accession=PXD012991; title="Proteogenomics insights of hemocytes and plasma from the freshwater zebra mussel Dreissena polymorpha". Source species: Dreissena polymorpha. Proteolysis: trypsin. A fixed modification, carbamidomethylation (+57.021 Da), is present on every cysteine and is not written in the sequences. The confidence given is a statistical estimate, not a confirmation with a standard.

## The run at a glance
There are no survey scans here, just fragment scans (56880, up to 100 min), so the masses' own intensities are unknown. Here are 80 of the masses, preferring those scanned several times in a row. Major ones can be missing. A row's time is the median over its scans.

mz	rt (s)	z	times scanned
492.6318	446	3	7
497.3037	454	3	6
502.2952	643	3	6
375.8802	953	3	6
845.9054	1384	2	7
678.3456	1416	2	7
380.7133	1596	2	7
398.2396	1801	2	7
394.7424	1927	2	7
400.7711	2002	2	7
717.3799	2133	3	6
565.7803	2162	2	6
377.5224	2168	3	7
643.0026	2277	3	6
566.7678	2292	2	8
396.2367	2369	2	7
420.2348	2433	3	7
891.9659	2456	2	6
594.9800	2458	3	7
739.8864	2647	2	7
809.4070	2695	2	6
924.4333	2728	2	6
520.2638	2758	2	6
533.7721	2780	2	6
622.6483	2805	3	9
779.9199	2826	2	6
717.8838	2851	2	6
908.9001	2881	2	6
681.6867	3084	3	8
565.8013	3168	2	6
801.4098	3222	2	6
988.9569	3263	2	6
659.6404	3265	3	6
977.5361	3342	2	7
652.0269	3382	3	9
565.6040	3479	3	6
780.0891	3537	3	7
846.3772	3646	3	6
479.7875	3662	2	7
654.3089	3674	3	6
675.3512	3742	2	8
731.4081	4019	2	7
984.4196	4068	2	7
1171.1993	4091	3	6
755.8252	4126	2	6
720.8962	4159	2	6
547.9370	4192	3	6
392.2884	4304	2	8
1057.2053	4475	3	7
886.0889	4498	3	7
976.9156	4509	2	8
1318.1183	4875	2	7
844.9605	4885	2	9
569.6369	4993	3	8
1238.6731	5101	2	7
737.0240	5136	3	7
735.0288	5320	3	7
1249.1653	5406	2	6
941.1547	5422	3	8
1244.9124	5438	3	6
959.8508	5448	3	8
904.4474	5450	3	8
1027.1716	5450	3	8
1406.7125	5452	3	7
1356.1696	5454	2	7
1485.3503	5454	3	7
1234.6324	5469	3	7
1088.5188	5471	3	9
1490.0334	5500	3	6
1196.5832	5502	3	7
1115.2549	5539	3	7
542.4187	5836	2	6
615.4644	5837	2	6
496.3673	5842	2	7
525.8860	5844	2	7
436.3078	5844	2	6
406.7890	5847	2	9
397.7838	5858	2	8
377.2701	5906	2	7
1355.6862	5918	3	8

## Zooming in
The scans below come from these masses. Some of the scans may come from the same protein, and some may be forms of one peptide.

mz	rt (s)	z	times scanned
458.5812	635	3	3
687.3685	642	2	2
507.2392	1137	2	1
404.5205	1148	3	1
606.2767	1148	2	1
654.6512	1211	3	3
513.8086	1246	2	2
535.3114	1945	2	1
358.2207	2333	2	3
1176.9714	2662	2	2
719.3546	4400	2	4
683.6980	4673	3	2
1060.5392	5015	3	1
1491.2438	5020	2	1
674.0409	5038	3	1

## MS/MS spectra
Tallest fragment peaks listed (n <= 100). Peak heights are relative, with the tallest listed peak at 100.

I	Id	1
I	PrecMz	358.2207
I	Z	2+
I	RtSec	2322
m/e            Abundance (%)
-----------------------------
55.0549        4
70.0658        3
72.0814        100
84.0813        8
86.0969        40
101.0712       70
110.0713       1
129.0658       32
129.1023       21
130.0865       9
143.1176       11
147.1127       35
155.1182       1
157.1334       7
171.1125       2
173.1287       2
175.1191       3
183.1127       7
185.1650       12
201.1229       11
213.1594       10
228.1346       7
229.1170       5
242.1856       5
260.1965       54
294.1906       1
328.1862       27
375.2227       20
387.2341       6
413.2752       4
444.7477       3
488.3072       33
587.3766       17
Peptide candidates:
- GAVLDIK: 85%
Annotated peaks: Imm-V at 72.0814, a2 at 101.0712, y2 at 260.1965, Imm-L/I at 86.0969, y1 at 147.1127, y4 at 488.3072, b2 at 129.0658, VLD internal at 328.1862, y1-H2O at 129.1023, y3 at 375.2227, y5 at 587.3766, VL-CO internal at 185.1650, AV-CO internal at 143.1176, LD-CO internal at 201.1229, VL internal at 213.1594, y1-NH3 at 130.0865, Imm-K-NH3 at 84.0813, b3 at 228.1346, LD internal at 229.1170, y2-H2O at 242.1856, AV internal at 171.1125, y5^2+ at 294.1906

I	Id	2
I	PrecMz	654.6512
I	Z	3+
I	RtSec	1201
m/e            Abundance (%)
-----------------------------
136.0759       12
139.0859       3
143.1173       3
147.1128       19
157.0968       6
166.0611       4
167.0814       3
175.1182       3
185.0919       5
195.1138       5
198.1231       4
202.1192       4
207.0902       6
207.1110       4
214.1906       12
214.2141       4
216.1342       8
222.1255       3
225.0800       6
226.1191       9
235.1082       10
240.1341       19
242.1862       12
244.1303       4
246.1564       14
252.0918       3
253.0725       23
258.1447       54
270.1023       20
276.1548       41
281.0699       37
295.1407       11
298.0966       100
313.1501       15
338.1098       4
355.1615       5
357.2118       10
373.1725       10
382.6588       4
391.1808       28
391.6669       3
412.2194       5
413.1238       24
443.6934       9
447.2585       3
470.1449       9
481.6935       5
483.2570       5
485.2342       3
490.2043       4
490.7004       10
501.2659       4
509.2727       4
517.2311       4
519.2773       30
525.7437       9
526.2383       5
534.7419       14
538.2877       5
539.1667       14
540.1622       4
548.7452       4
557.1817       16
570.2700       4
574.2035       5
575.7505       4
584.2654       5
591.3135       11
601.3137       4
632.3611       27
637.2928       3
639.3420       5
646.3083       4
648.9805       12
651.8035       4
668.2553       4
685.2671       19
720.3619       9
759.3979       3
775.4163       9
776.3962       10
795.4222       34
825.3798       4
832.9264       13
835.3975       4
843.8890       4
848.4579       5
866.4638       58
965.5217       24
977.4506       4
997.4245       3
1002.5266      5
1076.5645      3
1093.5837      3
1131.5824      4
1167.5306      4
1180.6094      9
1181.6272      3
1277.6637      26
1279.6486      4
Peptide candidates:
- CHDGSKPSQVAYLKDEK: 99%
Annotated peaks: b2 at 298.0966, y7 at 866.4638, y2-H2O at 258.1447, y2 at 276.1548, y6 at 795.4222, y4 at 519.2773, y3 at 391.1808, y5 at 632.3611, y11 at 1277.6637, b3 at 413.1238, y8 at 965.5217, a2 at 270.1023, b6 at 685.2671, y1 at 147.1128, b5 at 557.1817, PSQ internal at 313.1501, b5-H2O at 539.1667, y15^2+ at 832.9264, LK-CO internal at 214.1906, Imm-Y at 136.0759, LK internal at 242.1862, precursor-NH3^3+ at 648.9805, PSQ-H2O internal at 295.1407, AY internal at 235.1082, LKD internal at 357.2118, b9-NH3^2+ at 490.7004, y3-H2O at 373.1725, y10 at 1180.6094, b4 at 470.1449, y14^2+ at 775.4163, SK internal at 216.1342, PS-CO internal at 157.0968, y11^2+ at 639.3420, b11^2+ at 584.2654, PSQVA internal at 483.2570, PS internal at 185.0919, y7-H2O at 848.4579, PSQV internal at 412.2194, y9-H2O^2+ at 538.2877, b11 at 1167.5306, b10^2+ at 548.7452, y4-H2O at 501.2659, b11-NH3^2+ at 575.7505, SK-H2O internal at 198.1231, AY-CO internal at 207.1110, b6-NH3 at 668.2553, b7-H2O^2+ at 382.6588, KD internal at 244.1303, b15^2+ at 843.8890, b15-NH3^2+ at 835.3975, b9-H2O^2+ at 490.2043, b9 at 997.4245, b7^2+ at 391.6669, PS-H2O internal at 167.0814, VAYL internal at 447.2585, y9-NH3 at 1076.5645, y9 at 1093.5837

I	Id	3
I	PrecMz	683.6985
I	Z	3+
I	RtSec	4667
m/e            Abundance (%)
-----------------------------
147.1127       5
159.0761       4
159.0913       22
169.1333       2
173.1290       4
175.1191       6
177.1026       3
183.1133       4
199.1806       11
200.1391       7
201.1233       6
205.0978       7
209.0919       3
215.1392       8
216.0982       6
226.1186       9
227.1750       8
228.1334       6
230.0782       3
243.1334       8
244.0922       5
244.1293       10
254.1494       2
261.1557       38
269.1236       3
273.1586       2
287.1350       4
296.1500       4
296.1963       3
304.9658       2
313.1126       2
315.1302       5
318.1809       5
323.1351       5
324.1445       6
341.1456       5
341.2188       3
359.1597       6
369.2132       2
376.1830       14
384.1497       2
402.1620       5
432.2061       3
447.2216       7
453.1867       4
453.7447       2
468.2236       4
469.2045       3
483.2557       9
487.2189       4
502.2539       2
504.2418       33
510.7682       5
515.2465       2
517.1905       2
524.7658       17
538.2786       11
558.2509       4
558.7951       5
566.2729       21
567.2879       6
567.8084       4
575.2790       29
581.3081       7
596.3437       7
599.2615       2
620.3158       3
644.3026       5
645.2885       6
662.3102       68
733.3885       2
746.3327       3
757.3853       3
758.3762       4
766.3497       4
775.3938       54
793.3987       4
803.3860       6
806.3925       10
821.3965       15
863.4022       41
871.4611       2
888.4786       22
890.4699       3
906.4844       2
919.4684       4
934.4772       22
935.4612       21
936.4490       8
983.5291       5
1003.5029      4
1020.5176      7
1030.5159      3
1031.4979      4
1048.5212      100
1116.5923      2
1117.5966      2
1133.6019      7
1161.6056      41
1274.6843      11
Peptide candidates:
- IEWHPSALNILLSAGADNK: 99%
Annotated peaks: b9 at 1048.5212, y7 at 662.3102, y8 at 775.3938, b10 at 1161.6056, y2 at 261.1557, y5 at 504.2418, y6 at 575.2790, y9 at 888.4786, Imm-W at 159.0913, b8 at 934.4772, b4 at 566.2729, b9^2+ at 524.7658, b7 at 821.3965, y3 at 376.1830, IL-CO internal at 199.1806, b11 at 1274.6843, a4 at 538.2786, y2-NH3 at 244.1293, PSALN internal at 483.2557, IL internal at 227.1750, a2 at 215.1392, b2 at 243.1334, b10^2+ at 581.3081, LN-CO internal at 200.1391, PSALNI internal at 596.3437, y4 at 447.2216, LN internal at 228.1334, y3-NH3 at 359.1597, LS internal at 201.1233, WH internal at 324.1445, b7-H2O at 803.3860, SAG internal at 216.0982, y7-NH3 at 645.2885, AGAD internal at 315.1302, GAD internal at 244.0922, y7-H2O at 644.3026, y1 at 147.1127, SA internal at 159.0761, LS-H2O internal at 183.1133, b9-NH3 at 1031.4979, LS-CO internal at 173.1290, SAGA internal at 287.1350, EWH internal at 453.1867, y5-NH3 at 487.2189, WH-CO internal at 296.1500, a7 at 793.3987, y6-NH3 at 558.2509, LNI internal at 341.2188, y8-H2O at 757.3853, b9-H2O at 1030.5159, DN internal at 230.0782, PSAL internal at 369.2132, a8 at 906.4844

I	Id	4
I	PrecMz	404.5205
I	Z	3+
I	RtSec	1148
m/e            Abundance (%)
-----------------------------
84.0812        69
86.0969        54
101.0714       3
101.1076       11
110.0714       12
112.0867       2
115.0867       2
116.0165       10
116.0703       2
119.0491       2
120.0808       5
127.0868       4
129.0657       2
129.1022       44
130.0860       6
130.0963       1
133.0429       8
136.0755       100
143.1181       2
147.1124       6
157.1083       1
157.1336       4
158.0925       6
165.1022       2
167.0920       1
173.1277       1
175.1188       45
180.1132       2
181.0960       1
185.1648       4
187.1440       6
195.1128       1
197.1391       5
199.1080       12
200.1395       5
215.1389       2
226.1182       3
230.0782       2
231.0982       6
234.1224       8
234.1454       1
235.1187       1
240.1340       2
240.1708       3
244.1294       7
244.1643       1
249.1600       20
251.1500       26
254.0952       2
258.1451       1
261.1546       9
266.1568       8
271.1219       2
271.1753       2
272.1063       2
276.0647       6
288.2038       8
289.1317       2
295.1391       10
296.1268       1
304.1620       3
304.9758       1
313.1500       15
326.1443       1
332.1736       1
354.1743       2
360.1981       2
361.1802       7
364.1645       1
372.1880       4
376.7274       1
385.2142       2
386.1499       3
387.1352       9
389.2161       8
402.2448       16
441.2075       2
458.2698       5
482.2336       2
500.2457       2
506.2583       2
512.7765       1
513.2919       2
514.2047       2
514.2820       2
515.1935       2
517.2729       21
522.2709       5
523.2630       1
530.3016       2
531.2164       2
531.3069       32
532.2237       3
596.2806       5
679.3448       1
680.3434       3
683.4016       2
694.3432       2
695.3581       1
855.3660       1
Peptide candidates:
- KDQCYDNIR: 99%
Annotated peaks: Imm-Y at 136.0755, Imm-K-NH3 at 84.0812, Imm-L/I at 86.0969, y1 at 175.1188, y4 at 517.2729, y3 at 402.2448, a1 at 101.1076, y2 at 288.2038, Imm-C(cam) at 133.0429, b2 at 244.1294, y1-NH3 at 158.0925, b3 at 372.1880, b4 at 532.2237, y5 at 680.3434, b2-H2O at 226.1182, Imm-Q at 101.0714, Imm-R-NH3 at 112.0867, y4-NH3 at 500.2457, b4-NH3 at 515.1935, y3-NH3 at 385.2142, b3-H2O at 354.1743, b4-H2O at 514.2047, y2-NH3 at 271.1753, y1-H2O at 157.1083

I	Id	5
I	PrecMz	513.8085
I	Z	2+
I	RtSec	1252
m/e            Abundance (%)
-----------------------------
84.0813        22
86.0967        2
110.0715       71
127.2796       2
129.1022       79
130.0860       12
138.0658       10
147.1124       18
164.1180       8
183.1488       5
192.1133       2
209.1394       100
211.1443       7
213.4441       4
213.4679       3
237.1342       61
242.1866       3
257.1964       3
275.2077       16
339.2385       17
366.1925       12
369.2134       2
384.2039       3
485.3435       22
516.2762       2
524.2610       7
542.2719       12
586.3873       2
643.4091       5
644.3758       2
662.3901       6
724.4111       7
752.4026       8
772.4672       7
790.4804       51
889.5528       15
Peptide candidates:
- HVFGTPLKK: 99%
Annotated peaks: a2 at 209.1394, y1-H2O at 129.1022, Imm-H at 110.0715, b2 at 237.1342, y7 at 790.4804, y4 at 485.3435, Imm-K-NH3 at 84.0813, y1 at 147.1124, PLK internal at 339.2385, y2 at 275.2077, y8 at 889.5528, b3-H2O at 366.1925, b5 at 542.2719, y1-NH3 at 130.0860, b7 at 752.4026, b5-H2O at 524.2610, a7 at 724.4111, y7-H2O at 772.4672, PL internal at 211.1443, PL-CO internal at 183.1488, y6 at 643.4091, y2-H2O at 257.1964, b3 at 384.2039, LK internal at 242.1866, GTPL internal at 369.2134, Imm-L/I at 86.0967, y5 at 586.3873

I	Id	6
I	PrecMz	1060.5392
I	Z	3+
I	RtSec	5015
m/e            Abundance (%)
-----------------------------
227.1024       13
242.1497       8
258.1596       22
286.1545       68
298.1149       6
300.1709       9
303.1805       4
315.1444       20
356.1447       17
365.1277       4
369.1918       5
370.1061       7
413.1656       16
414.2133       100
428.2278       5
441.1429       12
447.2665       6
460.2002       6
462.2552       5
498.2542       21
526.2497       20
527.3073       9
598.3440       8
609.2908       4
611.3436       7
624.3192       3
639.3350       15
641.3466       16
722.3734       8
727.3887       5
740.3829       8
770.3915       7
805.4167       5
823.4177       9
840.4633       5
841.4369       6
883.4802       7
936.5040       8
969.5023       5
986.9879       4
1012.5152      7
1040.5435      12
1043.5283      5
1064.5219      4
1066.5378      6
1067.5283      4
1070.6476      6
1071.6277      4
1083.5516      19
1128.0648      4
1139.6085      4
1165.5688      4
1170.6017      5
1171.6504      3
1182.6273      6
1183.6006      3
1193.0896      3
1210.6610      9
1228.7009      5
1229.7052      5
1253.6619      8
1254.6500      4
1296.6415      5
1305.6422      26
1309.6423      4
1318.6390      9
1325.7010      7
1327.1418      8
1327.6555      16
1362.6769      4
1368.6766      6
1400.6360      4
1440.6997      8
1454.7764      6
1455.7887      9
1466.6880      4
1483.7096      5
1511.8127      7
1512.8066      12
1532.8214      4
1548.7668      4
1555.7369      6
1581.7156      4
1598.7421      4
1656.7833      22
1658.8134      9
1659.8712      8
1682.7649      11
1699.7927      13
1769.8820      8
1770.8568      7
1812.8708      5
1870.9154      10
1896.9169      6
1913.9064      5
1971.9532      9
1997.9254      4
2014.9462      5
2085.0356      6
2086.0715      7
Peptide candidates:
- VWQIPEEGILTTITDDDAVAELEGHTK[Carbamyl]R: 90%
Annotated peaks: b3 at 414.2133, b2 at 286.1545, a2 at 258.1596, y8-NH3^2+ at 498.2542, WQ internal at 315.1444, PEEGI internal at 526.2497, y9 at 1083.5516, PEE internal at 356.1447, PEEG internal at 413.1656, y5 at 641.3466, PEEGIL internal at 639.3350, y15 at 1699.7927, PE internal at 227.1024, y15-NH3 at 1682.7649, y24-NH3^2+ at 1318.6390, b4 at 527.3073, y11 at 1253.6619, y24^2+ at 1327.1418, QI internal at 242.1497, y8 at 1012.5152, y7 at 883.4802, y6 at 770.3915, y9-NH3 at 1066.5378, y12 at 1368.6766, y3 at 447.2665, y17-NH3 at 1896.9169, y10 at 1182.6273, WQI internal at 428.2278, y13 at 1483.7096, y16 at 1812.8708, y17 at 1913.9064, y18 at 2014.9462, y18-NH3 at 1997.9254, y14-NH3 at 1581.7156, y19^2+ at 1064.5219, y14 at 1598.7421, y13-NH3 at 1466.6880, y5-NH3 at 624.3192

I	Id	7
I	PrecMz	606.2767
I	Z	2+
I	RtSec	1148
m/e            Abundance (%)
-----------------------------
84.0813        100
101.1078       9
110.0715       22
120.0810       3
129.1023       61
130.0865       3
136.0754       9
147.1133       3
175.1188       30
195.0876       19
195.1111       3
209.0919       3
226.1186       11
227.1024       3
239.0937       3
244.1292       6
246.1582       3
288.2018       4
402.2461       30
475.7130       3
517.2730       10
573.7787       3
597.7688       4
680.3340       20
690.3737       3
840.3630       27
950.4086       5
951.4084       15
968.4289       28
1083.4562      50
Same neutral mass as scan 4, in a different charge state and at about the same time. Shared peaks include that scan's b2, y1, y2, y3, y4 and y5.
Peptide candidates:
- KDQCYDNIR: 99%
Annotated peaks: Imm-K-NH3 at 84.0813, y8 at 1083.4562, y3 at 402.2461, y1 at 175.1188, y7 at 968.4289, y6 at 840.3630, y5 at 680.3340, y7-NH3 at 951.4084, b2-H2O at 226.1186, y4 at 517.2730, Imm-Y at 136.0754, a1 at 101.1078, b2 at 244.1292, y7-H2O at 950.4086, precursor-NH3^2+ at 597.7688, y2 at 288.2018, b2-NH3 at 227.1024, y7-H2O^2+ at 475.7130

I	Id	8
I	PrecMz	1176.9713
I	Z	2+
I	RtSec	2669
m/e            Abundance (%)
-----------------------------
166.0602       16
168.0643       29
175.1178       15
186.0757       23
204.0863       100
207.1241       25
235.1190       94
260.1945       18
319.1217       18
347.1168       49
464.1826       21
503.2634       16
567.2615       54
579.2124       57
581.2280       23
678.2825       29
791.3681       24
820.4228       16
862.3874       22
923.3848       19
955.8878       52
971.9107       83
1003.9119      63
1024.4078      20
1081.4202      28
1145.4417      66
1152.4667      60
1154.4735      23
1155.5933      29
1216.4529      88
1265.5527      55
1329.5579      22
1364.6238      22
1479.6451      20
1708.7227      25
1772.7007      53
Peptide candidates:
- WCPHNDDVIASCSEDCM[Oxidation]IK: 90%
Annotated peaks: y10 at 1216.4529, y17-CH4SO^2+ at 971.9107, y9 at 1145.4417, y17^2+ at 1003.9119, y10-CH4SO at 1152.4667, PHNDD internal at 579.2124, y11-CH4SO at 1265.5527, y4 at 567.2615, y15 at 1772.7007, b2 at 347.1168, PHNDDV internal at 678.2825, y9-CH4SO at 1081.4202, y15-CH4SO at 1708.7227, b4 at 581.2280, y12-CH4SO at 1364.6238, y11 at 1329.5579, y13-CH4SO at 1479.6451, b8 at 1024.4078, a2 at 319.1217, y2 at 260.1945, y4-CH4SO at 503.2634

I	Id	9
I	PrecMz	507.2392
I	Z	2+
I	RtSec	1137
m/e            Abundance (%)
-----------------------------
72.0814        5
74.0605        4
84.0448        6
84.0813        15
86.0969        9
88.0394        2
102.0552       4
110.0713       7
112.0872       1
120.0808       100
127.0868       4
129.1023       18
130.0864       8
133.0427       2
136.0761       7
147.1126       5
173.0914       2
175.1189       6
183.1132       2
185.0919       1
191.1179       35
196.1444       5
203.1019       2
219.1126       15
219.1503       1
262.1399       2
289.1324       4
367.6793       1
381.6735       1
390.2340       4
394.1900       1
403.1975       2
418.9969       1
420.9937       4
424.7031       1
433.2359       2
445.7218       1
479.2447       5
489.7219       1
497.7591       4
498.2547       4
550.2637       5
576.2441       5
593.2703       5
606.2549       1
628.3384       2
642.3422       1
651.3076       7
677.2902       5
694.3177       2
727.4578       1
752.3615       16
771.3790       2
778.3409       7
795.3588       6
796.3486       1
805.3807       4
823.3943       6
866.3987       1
Peptide candidates:
- FATTCK[Carbamyl]DK: 90%
Annotated peaks: Imm-F at 120.0808, a2 at 191.1179, y1-H2O at 129.1023, b2 at 219.1126, Imm-K-NH3 at 84.0813, y1-NH3 at 130.0864, y6-NH3 at 778.3409, y6 at 795.3588, y1 at 147.1126, y4 at 593.2703, y5-NH3 at 677.2902, y4-NH3 at 576.2441, Imm-T at 74.0605, b4-H2O at 403.1975, y2 at 262.1399, y5 at 694.3177, Imm-C(cam) at 133.0427, TT internal at 203.1019, AT internal at 173.0914, Imm-D at 88.0394, y3 at 433.2359, TT-H2O internal at 185.0919, y7-H2O^2+ at 424.7031, y7 at 866.3987

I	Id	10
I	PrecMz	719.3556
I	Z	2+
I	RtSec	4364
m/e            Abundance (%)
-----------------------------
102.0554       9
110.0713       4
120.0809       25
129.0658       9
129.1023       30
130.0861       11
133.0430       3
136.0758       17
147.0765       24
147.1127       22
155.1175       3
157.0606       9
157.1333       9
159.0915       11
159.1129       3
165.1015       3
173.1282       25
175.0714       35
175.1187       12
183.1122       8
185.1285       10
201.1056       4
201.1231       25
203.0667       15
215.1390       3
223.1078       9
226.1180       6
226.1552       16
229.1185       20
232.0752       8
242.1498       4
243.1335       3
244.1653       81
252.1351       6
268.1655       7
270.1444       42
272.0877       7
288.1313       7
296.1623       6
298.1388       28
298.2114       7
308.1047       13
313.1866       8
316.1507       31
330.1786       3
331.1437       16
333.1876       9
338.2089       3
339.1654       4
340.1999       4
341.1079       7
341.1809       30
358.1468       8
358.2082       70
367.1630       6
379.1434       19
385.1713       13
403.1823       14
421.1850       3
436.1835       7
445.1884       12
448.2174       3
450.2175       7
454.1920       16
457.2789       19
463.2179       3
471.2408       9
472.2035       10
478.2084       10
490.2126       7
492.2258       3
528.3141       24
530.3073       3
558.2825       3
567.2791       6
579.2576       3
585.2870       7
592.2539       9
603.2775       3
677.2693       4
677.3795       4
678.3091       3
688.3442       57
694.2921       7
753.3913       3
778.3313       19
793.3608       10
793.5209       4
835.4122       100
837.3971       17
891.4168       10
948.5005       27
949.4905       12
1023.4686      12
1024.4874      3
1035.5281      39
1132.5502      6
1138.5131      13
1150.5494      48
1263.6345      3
Peptide candidates:
- SSIDSLFCAVNPK: 99%
Annotated peaks: y7 at 835.4122, y2 at 244.1653, y3 at 358.2082, y6 at 688.3442, y10 at 1150.5494, b3-H2O at 270.1444, y9 at 1035.5281, b2 at 175.0714, SID internal at 316.1507, y3-NH3 at 341.1809, y1-H2O at 129.1023, SID-H2O internal at 298.1388, y8 at 948.5005, SI-CO internal at 173.1282, Imm-F at 120.0809, SI internal at 201.1231, a2 at 147.0765, y5 at 528.3141, y1 at 147.1127, ID internal at 229.1185, FCA internal at 379.1434, y4 at 457.2789, y2-H2O at 226.1552, CAV internal at 331.1437, DS internal at 203.0667, b4 at 403.1823, b4-H2O at 385.1713, FC internal at 308.1047, CAVN internal at 445.1884, y1-NH3 at 130.0861, b5-H2O at 472.2035, FCAV internal at 478.2084, b2-H2O at 157.0606, SI-H2O internal at 183.1122, CA internal at 232.0752, b6-H2O at 585.2870, b5 at 490.2126, y10-H2O at 1132.5502, y3-H2O at 340.1999, DSLF internal at 463.2179, y11 at 1263.6345, Imm-C(cam) at 133.0430, LFCA internal at 492.2258

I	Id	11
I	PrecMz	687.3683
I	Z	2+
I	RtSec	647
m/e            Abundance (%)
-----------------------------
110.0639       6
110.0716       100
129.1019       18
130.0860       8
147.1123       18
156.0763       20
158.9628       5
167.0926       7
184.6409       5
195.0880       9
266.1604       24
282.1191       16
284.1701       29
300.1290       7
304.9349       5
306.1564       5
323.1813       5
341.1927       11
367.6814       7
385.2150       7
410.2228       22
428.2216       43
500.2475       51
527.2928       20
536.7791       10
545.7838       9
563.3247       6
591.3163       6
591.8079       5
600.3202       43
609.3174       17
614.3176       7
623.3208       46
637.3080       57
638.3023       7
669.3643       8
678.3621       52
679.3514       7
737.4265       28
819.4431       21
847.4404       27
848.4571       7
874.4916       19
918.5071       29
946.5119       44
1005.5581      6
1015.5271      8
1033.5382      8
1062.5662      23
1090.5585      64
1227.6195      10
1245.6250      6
Peptide candidates:
- VERDHPLVSGHK: 99%
Annotated peaks: Imm-H at 110.0716, b10 at 1090.5585, b5 at 637.3080, precursor-H2O^2+ at 678.3621, b4 at 500.2475, b8 at 946.5119, y4 at 428.2216, y2 at 284.1701, a8 at 918.5071, y7 at 737.4265, b7 at 847.4404, y2-H2O at 266.1604, a10 at 1062.5662, a7 at 819.4431, y5 at 527.2928, y8 at 874.4916, y1-H2O at 129.1019, y1 at 147.1123, SGH internal at 282.1191, y3 at 341.1927, b10-H2O^2+ at 536.7791, b11 at 1227.6195, GH internal at 195.0880, b10^2+ at 545.7838, y1-NH3 at 130.0860, b9 at 1033.5382, b9-H2O at 1015.5271, b11^2+ at 614.3176, GH-CO internal at 167.0926, b6^2+ at 367.6814, b3 at 385.2150, y3-H2O at 323.1813

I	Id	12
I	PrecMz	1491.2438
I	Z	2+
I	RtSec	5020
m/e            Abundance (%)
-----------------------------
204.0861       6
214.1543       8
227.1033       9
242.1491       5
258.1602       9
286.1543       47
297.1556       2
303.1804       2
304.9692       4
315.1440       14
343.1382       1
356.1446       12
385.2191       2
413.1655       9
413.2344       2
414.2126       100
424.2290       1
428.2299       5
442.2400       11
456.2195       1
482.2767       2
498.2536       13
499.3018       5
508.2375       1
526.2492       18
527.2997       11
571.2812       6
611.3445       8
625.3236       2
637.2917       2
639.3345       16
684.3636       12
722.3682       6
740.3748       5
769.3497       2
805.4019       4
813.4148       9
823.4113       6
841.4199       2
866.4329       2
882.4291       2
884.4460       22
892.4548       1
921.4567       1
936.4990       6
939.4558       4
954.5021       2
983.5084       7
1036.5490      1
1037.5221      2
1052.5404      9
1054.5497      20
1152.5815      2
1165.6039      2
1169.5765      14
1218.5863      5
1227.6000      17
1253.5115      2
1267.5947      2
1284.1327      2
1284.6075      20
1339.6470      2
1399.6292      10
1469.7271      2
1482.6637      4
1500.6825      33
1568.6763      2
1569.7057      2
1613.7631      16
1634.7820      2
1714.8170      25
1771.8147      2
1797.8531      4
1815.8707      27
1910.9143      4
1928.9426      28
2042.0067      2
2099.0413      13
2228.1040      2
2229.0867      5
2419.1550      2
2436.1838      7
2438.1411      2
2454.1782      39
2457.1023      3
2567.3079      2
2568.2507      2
Peptide candidates:
- VWQIPEEGILTTITDDDAVAELEGHTK via the M+1 peak: 99%
Annotated peaks: b3 at 414.2126, b2 at 286.1543, y23 at 2454.1782, y14 at 1500.6825, y18 at 1928.9426, y17 at 1815.8707, y16 at 1714.8170, y8 at 884.4460, y10 at 1054.5497, y12 at 1284.6075, PEEGI internal at 526.2492, y23^2+ at 1227.6000, PEEGIL internal at 639.3345, y15 at 1613.7631, WQ internal at 315.1440, y11 at 1169.5765, y20 at 2099.0413, PEE internal at 356.1446, y6 at 684.3636, y4 at 442.2400, b4 at 527.2997, y13 at 1399.6292, PEEG internal at 413.1655, b9 at 1052.5404, PE internal at 227.1033, y7 at 813.4148, a2 at 258.1602, QI-CO internal at 214.1543, y23-H2O at 2436.1838, y9 at 983.5084, y5 at 571.2812, QI internal at 242.1491, WQI internal at 428.2299, y23-H2O^2+ at 1218.5863, a4 at 499.3018, b8 at 939.4558, y14-H2O at 1482.6637, y17-H2O at 1797.8531, y18-H2O at 1910.9143, y19 at 2042.0067, b7 at 882.4291, y25-NH3^2+ at 1339.6470, y8-H2O at 866.4329, y21 at 2228.1040, y3 at 385.2191, y10-NH3 at 1037.5221, y12-NH3 at 1267.5947, y24^2+ at 1284.1327, y10-H2O at 1036.5490, b8-H2O at 921.4567, y4-H2O at 424.2290

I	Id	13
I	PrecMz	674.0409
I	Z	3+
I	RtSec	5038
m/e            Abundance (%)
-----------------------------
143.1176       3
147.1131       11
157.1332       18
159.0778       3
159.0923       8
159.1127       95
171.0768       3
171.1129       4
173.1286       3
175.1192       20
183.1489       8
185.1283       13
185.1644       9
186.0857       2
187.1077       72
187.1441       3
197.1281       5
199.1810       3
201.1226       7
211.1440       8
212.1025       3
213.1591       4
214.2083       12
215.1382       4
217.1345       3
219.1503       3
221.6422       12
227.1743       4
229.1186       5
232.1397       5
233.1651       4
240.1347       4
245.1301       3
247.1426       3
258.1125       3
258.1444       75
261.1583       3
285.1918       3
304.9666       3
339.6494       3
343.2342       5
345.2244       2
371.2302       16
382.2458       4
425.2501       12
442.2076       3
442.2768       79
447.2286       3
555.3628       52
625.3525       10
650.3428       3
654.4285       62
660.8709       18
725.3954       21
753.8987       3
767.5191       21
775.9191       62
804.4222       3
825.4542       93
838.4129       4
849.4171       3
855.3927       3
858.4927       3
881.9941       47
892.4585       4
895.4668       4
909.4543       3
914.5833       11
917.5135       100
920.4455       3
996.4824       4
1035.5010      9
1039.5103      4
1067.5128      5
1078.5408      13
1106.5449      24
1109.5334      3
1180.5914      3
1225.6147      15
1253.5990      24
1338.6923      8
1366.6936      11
Peptide candidates: unassigned

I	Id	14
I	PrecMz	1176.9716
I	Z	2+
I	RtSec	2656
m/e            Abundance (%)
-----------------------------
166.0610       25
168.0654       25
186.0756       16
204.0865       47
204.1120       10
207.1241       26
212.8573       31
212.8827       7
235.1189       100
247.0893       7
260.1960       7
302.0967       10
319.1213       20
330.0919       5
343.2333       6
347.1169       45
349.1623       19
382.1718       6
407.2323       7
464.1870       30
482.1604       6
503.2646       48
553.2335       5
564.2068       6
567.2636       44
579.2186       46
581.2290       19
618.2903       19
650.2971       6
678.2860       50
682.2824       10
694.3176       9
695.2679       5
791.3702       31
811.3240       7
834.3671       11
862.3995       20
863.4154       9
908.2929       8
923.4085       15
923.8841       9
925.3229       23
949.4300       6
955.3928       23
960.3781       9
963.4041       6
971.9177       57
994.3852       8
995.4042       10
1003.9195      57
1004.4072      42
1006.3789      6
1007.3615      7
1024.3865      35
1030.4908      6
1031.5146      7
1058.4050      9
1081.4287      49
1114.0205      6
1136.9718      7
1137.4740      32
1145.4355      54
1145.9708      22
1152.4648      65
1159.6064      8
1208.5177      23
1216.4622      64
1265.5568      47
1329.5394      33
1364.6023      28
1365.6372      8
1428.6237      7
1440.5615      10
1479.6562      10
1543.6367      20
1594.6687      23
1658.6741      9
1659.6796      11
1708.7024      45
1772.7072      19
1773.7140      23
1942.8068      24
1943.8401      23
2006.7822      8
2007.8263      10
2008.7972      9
The same precursor as scan 8 and at about the same time. Shared peaks include that scan's b8, y2, y4, y9, y10, y11, y15 and y17^2+.
Peptide candidates:
- WCPHNDDVIASCSEDCM[Oxidation]IK: 99%
Annotated peaks: y10-CH4SO at 1152.4648, y10 at 1216.4622, y17-CH4SO^2+ at 971.9177, y17^2+ at 1003.9195, y9 at 1145.4355, PHNDDV internal at 678.2860, y9-CH4SO at 1081.4287, y4-CH4SO at 503.2646, y11-CH4SO at 1265.5568, PHNDD internal at 579.2186, b2 at 347.1169, y15-CH4SO at 1708.7024, y4 at 567.2636, b8 at 1024.3865, y11 at 1329.5394, b9 at 1137.4740, PHND internal at 464.1870, b10 at 1208.5177, y15 isotope at 1773.7140, y16^2+ at 955.3928, y14-CH4SO at 1594.6687, b7 at 925.3229, a2 at 319.1213, y13 at 1543.6367, y5-CH4SO at 618.2903, b4 at 581.2290, y15 at 1772.7072, PHN internal at 349.1623, y7-CH4SO at 834.3671, y14 isotope at 1659.6796, y17-NH3^2+ at 995.4042, y5 at 682.2824, y14 at 1658.6741, y8 at 1058.4050, b7-NH3 at 908.2929, y12 at 1428.6237, y6 at 811.3240, y3 at 407.2323, b8-NH3 at 1007.3615, y2 at 260.1960, b8-H2O at 1006.3789, y9-H2O^2+ at 564.2068, HNDD internal at 482.1604, y3-CH4SO at 343.2333, a4 at 553.2335, b5 at 695.2679

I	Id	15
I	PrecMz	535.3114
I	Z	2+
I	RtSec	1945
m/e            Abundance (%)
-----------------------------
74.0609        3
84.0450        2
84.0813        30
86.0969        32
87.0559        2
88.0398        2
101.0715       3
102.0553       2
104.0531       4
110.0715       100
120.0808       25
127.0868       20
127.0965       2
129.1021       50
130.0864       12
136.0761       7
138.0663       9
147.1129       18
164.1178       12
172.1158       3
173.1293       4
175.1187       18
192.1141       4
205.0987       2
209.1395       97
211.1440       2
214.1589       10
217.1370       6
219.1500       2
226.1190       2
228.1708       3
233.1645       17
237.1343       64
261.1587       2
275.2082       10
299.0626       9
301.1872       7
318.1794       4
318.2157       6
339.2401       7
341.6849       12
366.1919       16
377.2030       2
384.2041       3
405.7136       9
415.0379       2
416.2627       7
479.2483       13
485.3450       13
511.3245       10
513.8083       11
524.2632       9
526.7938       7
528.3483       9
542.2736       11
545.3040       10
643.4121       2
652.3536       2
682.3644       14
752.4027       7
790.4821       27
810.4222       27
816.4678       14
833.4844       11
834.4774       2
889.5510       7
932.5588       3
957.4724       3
Against scan 5, this peptide measures about 43.01 Da heavier. Shared peaks include scan 5's b2, b3, b5, b7 and y1. Shifted by that mass: scan 5's y2 to 318.2157, y4 to 528.3483, y7 to 833.4844, y8 to 932.5588.
Peptide candidates:
- HVFGTPLK[Carbamyl]K: 90%
Annotated peaks: Imm-H at 110.0715, a2 at 209.1395, b2 at 237.1343, y1-H2O at 129.1021, Imm-L/I at 86.0969, Imm-K-NH3 at 84.0813, Imm-F at 120.0808, y1 at 147.1129, b3-H2O at 366.1919, y7-NH3 at 816.4678, y1-NH3 at 130.0864, b5 at 542.2736, y7 at 833.4844, y4-NH3 at 511.3245, b5-H2O at 524.2632, y4 at 528.3483, y2-NH3 at 301.1872, precursor-NH3^2+ at 526.7938, b7 at 752.4027, y2 at 318.2157, b3 at 384.2041, y8 at 932.5588, Imm-T at 74.0609, PL internal at 211.1440, FG internal at 205.0987

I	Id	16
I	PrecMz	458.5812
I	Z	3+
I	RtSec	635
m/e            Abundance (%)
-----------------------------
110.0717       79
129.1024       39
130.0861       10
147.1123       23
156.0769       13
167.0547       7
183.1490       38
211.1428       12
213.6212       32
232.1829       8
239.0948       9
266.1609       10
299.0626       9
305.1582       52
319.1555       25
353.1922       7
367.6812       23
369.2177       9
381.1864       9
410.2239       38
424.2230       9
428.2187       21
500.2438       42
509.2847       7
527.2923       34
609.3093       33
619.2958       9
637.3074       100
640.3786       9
The same neutral mass as scan 11, at another charge and at about the same time. The peaks in common include scan 11's b4, b5, b6^2+, y1 and y5.
Peptide candidates:
- VERDHPLVSGHK: 99%
Annotated peaks: b5 at 637.3074, Imm-H at 110.0717, b4 at 500.2438, y1-H2O at 129.1024, PL-CO internal at 183.1490, y5 at 527.2923, a5 at 609.3093, b5^2+ at 319.1555, b6^2+ at 367.6812, y1 at 147.1123, PL internal at 211.1428, y1-NH3 at 130.0861, y2-H2O at 266.1609, y7^2+ at 369.2177, b7^2+ at 424.2230, VSGH internal at 381.1864, y6 at 640.3786, b5-H2O at 619.2958, y5-H2O at 509.2847

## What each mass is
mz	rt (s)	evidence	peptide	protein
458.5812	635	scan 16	VERDHPLVSGHK	Coronin (A0A9D4EDQ1)
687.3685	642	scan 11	VERDHPLVSGHK	Coronin (A0A9D4EDQ1)
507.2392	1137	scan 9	FATTCK[Carbamyl]DK	Coronin (A0A9D4EDQ1)
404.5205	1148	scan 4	KDQCYDNIR	Coronin (A0A9D4EDQ1)
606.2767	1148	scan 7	KDQCYDNIR	Coronin (A0A9D4EDQ1)
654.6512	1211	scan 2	CHDGSKPSQVAYLKDEK	Coronin (A0A9D4EDQ1)
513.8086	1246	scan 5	HVFGTPLKK	Coronin (A0A9D4EDQ1)
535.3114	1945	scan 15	HVFGTPLK[Carbamyl]K	Coronin (A0A9D4EDQ1)
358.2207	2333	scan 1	GAVLDIK	Coronin (A0A9D4EDQ1)
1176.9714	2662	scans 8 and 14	WCPHNDDVIASCSEDCM[Oxidation]IK	Coronin (A0A9D4EDQ1)
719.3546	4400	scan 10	SSIDSLFCAVNPK	Coronin (A0A9D4EDQ1)
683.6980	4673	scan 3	IEWHPSALNILLSAGADNK	Coronin (A0A9D4EDQ1)
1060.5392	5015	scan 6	VWQIPEEGILTTITDDDAVAELEGHTK[Carbamyl]R	Coronin (A0A9D4EDQ1)
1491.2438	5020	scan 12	VWQIPEEGILTTITDDDAVAELEGHTK via the M+1 peak	Coronin (A0A9D4EDQ1)
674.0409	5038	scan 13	unknown	-

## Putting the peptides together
- Scans 1, 2, 3, 4, 5, 6, 7, 8, 9, 10, 11, 12, 14, 15 and 16: 11 peptides of Coronin (DPMN_178952, A0A9D4EDQ1). These scans cover residues 12-28, 32-44, 69-134, 138-156, 189-196 and 214-230 of its 561 residues.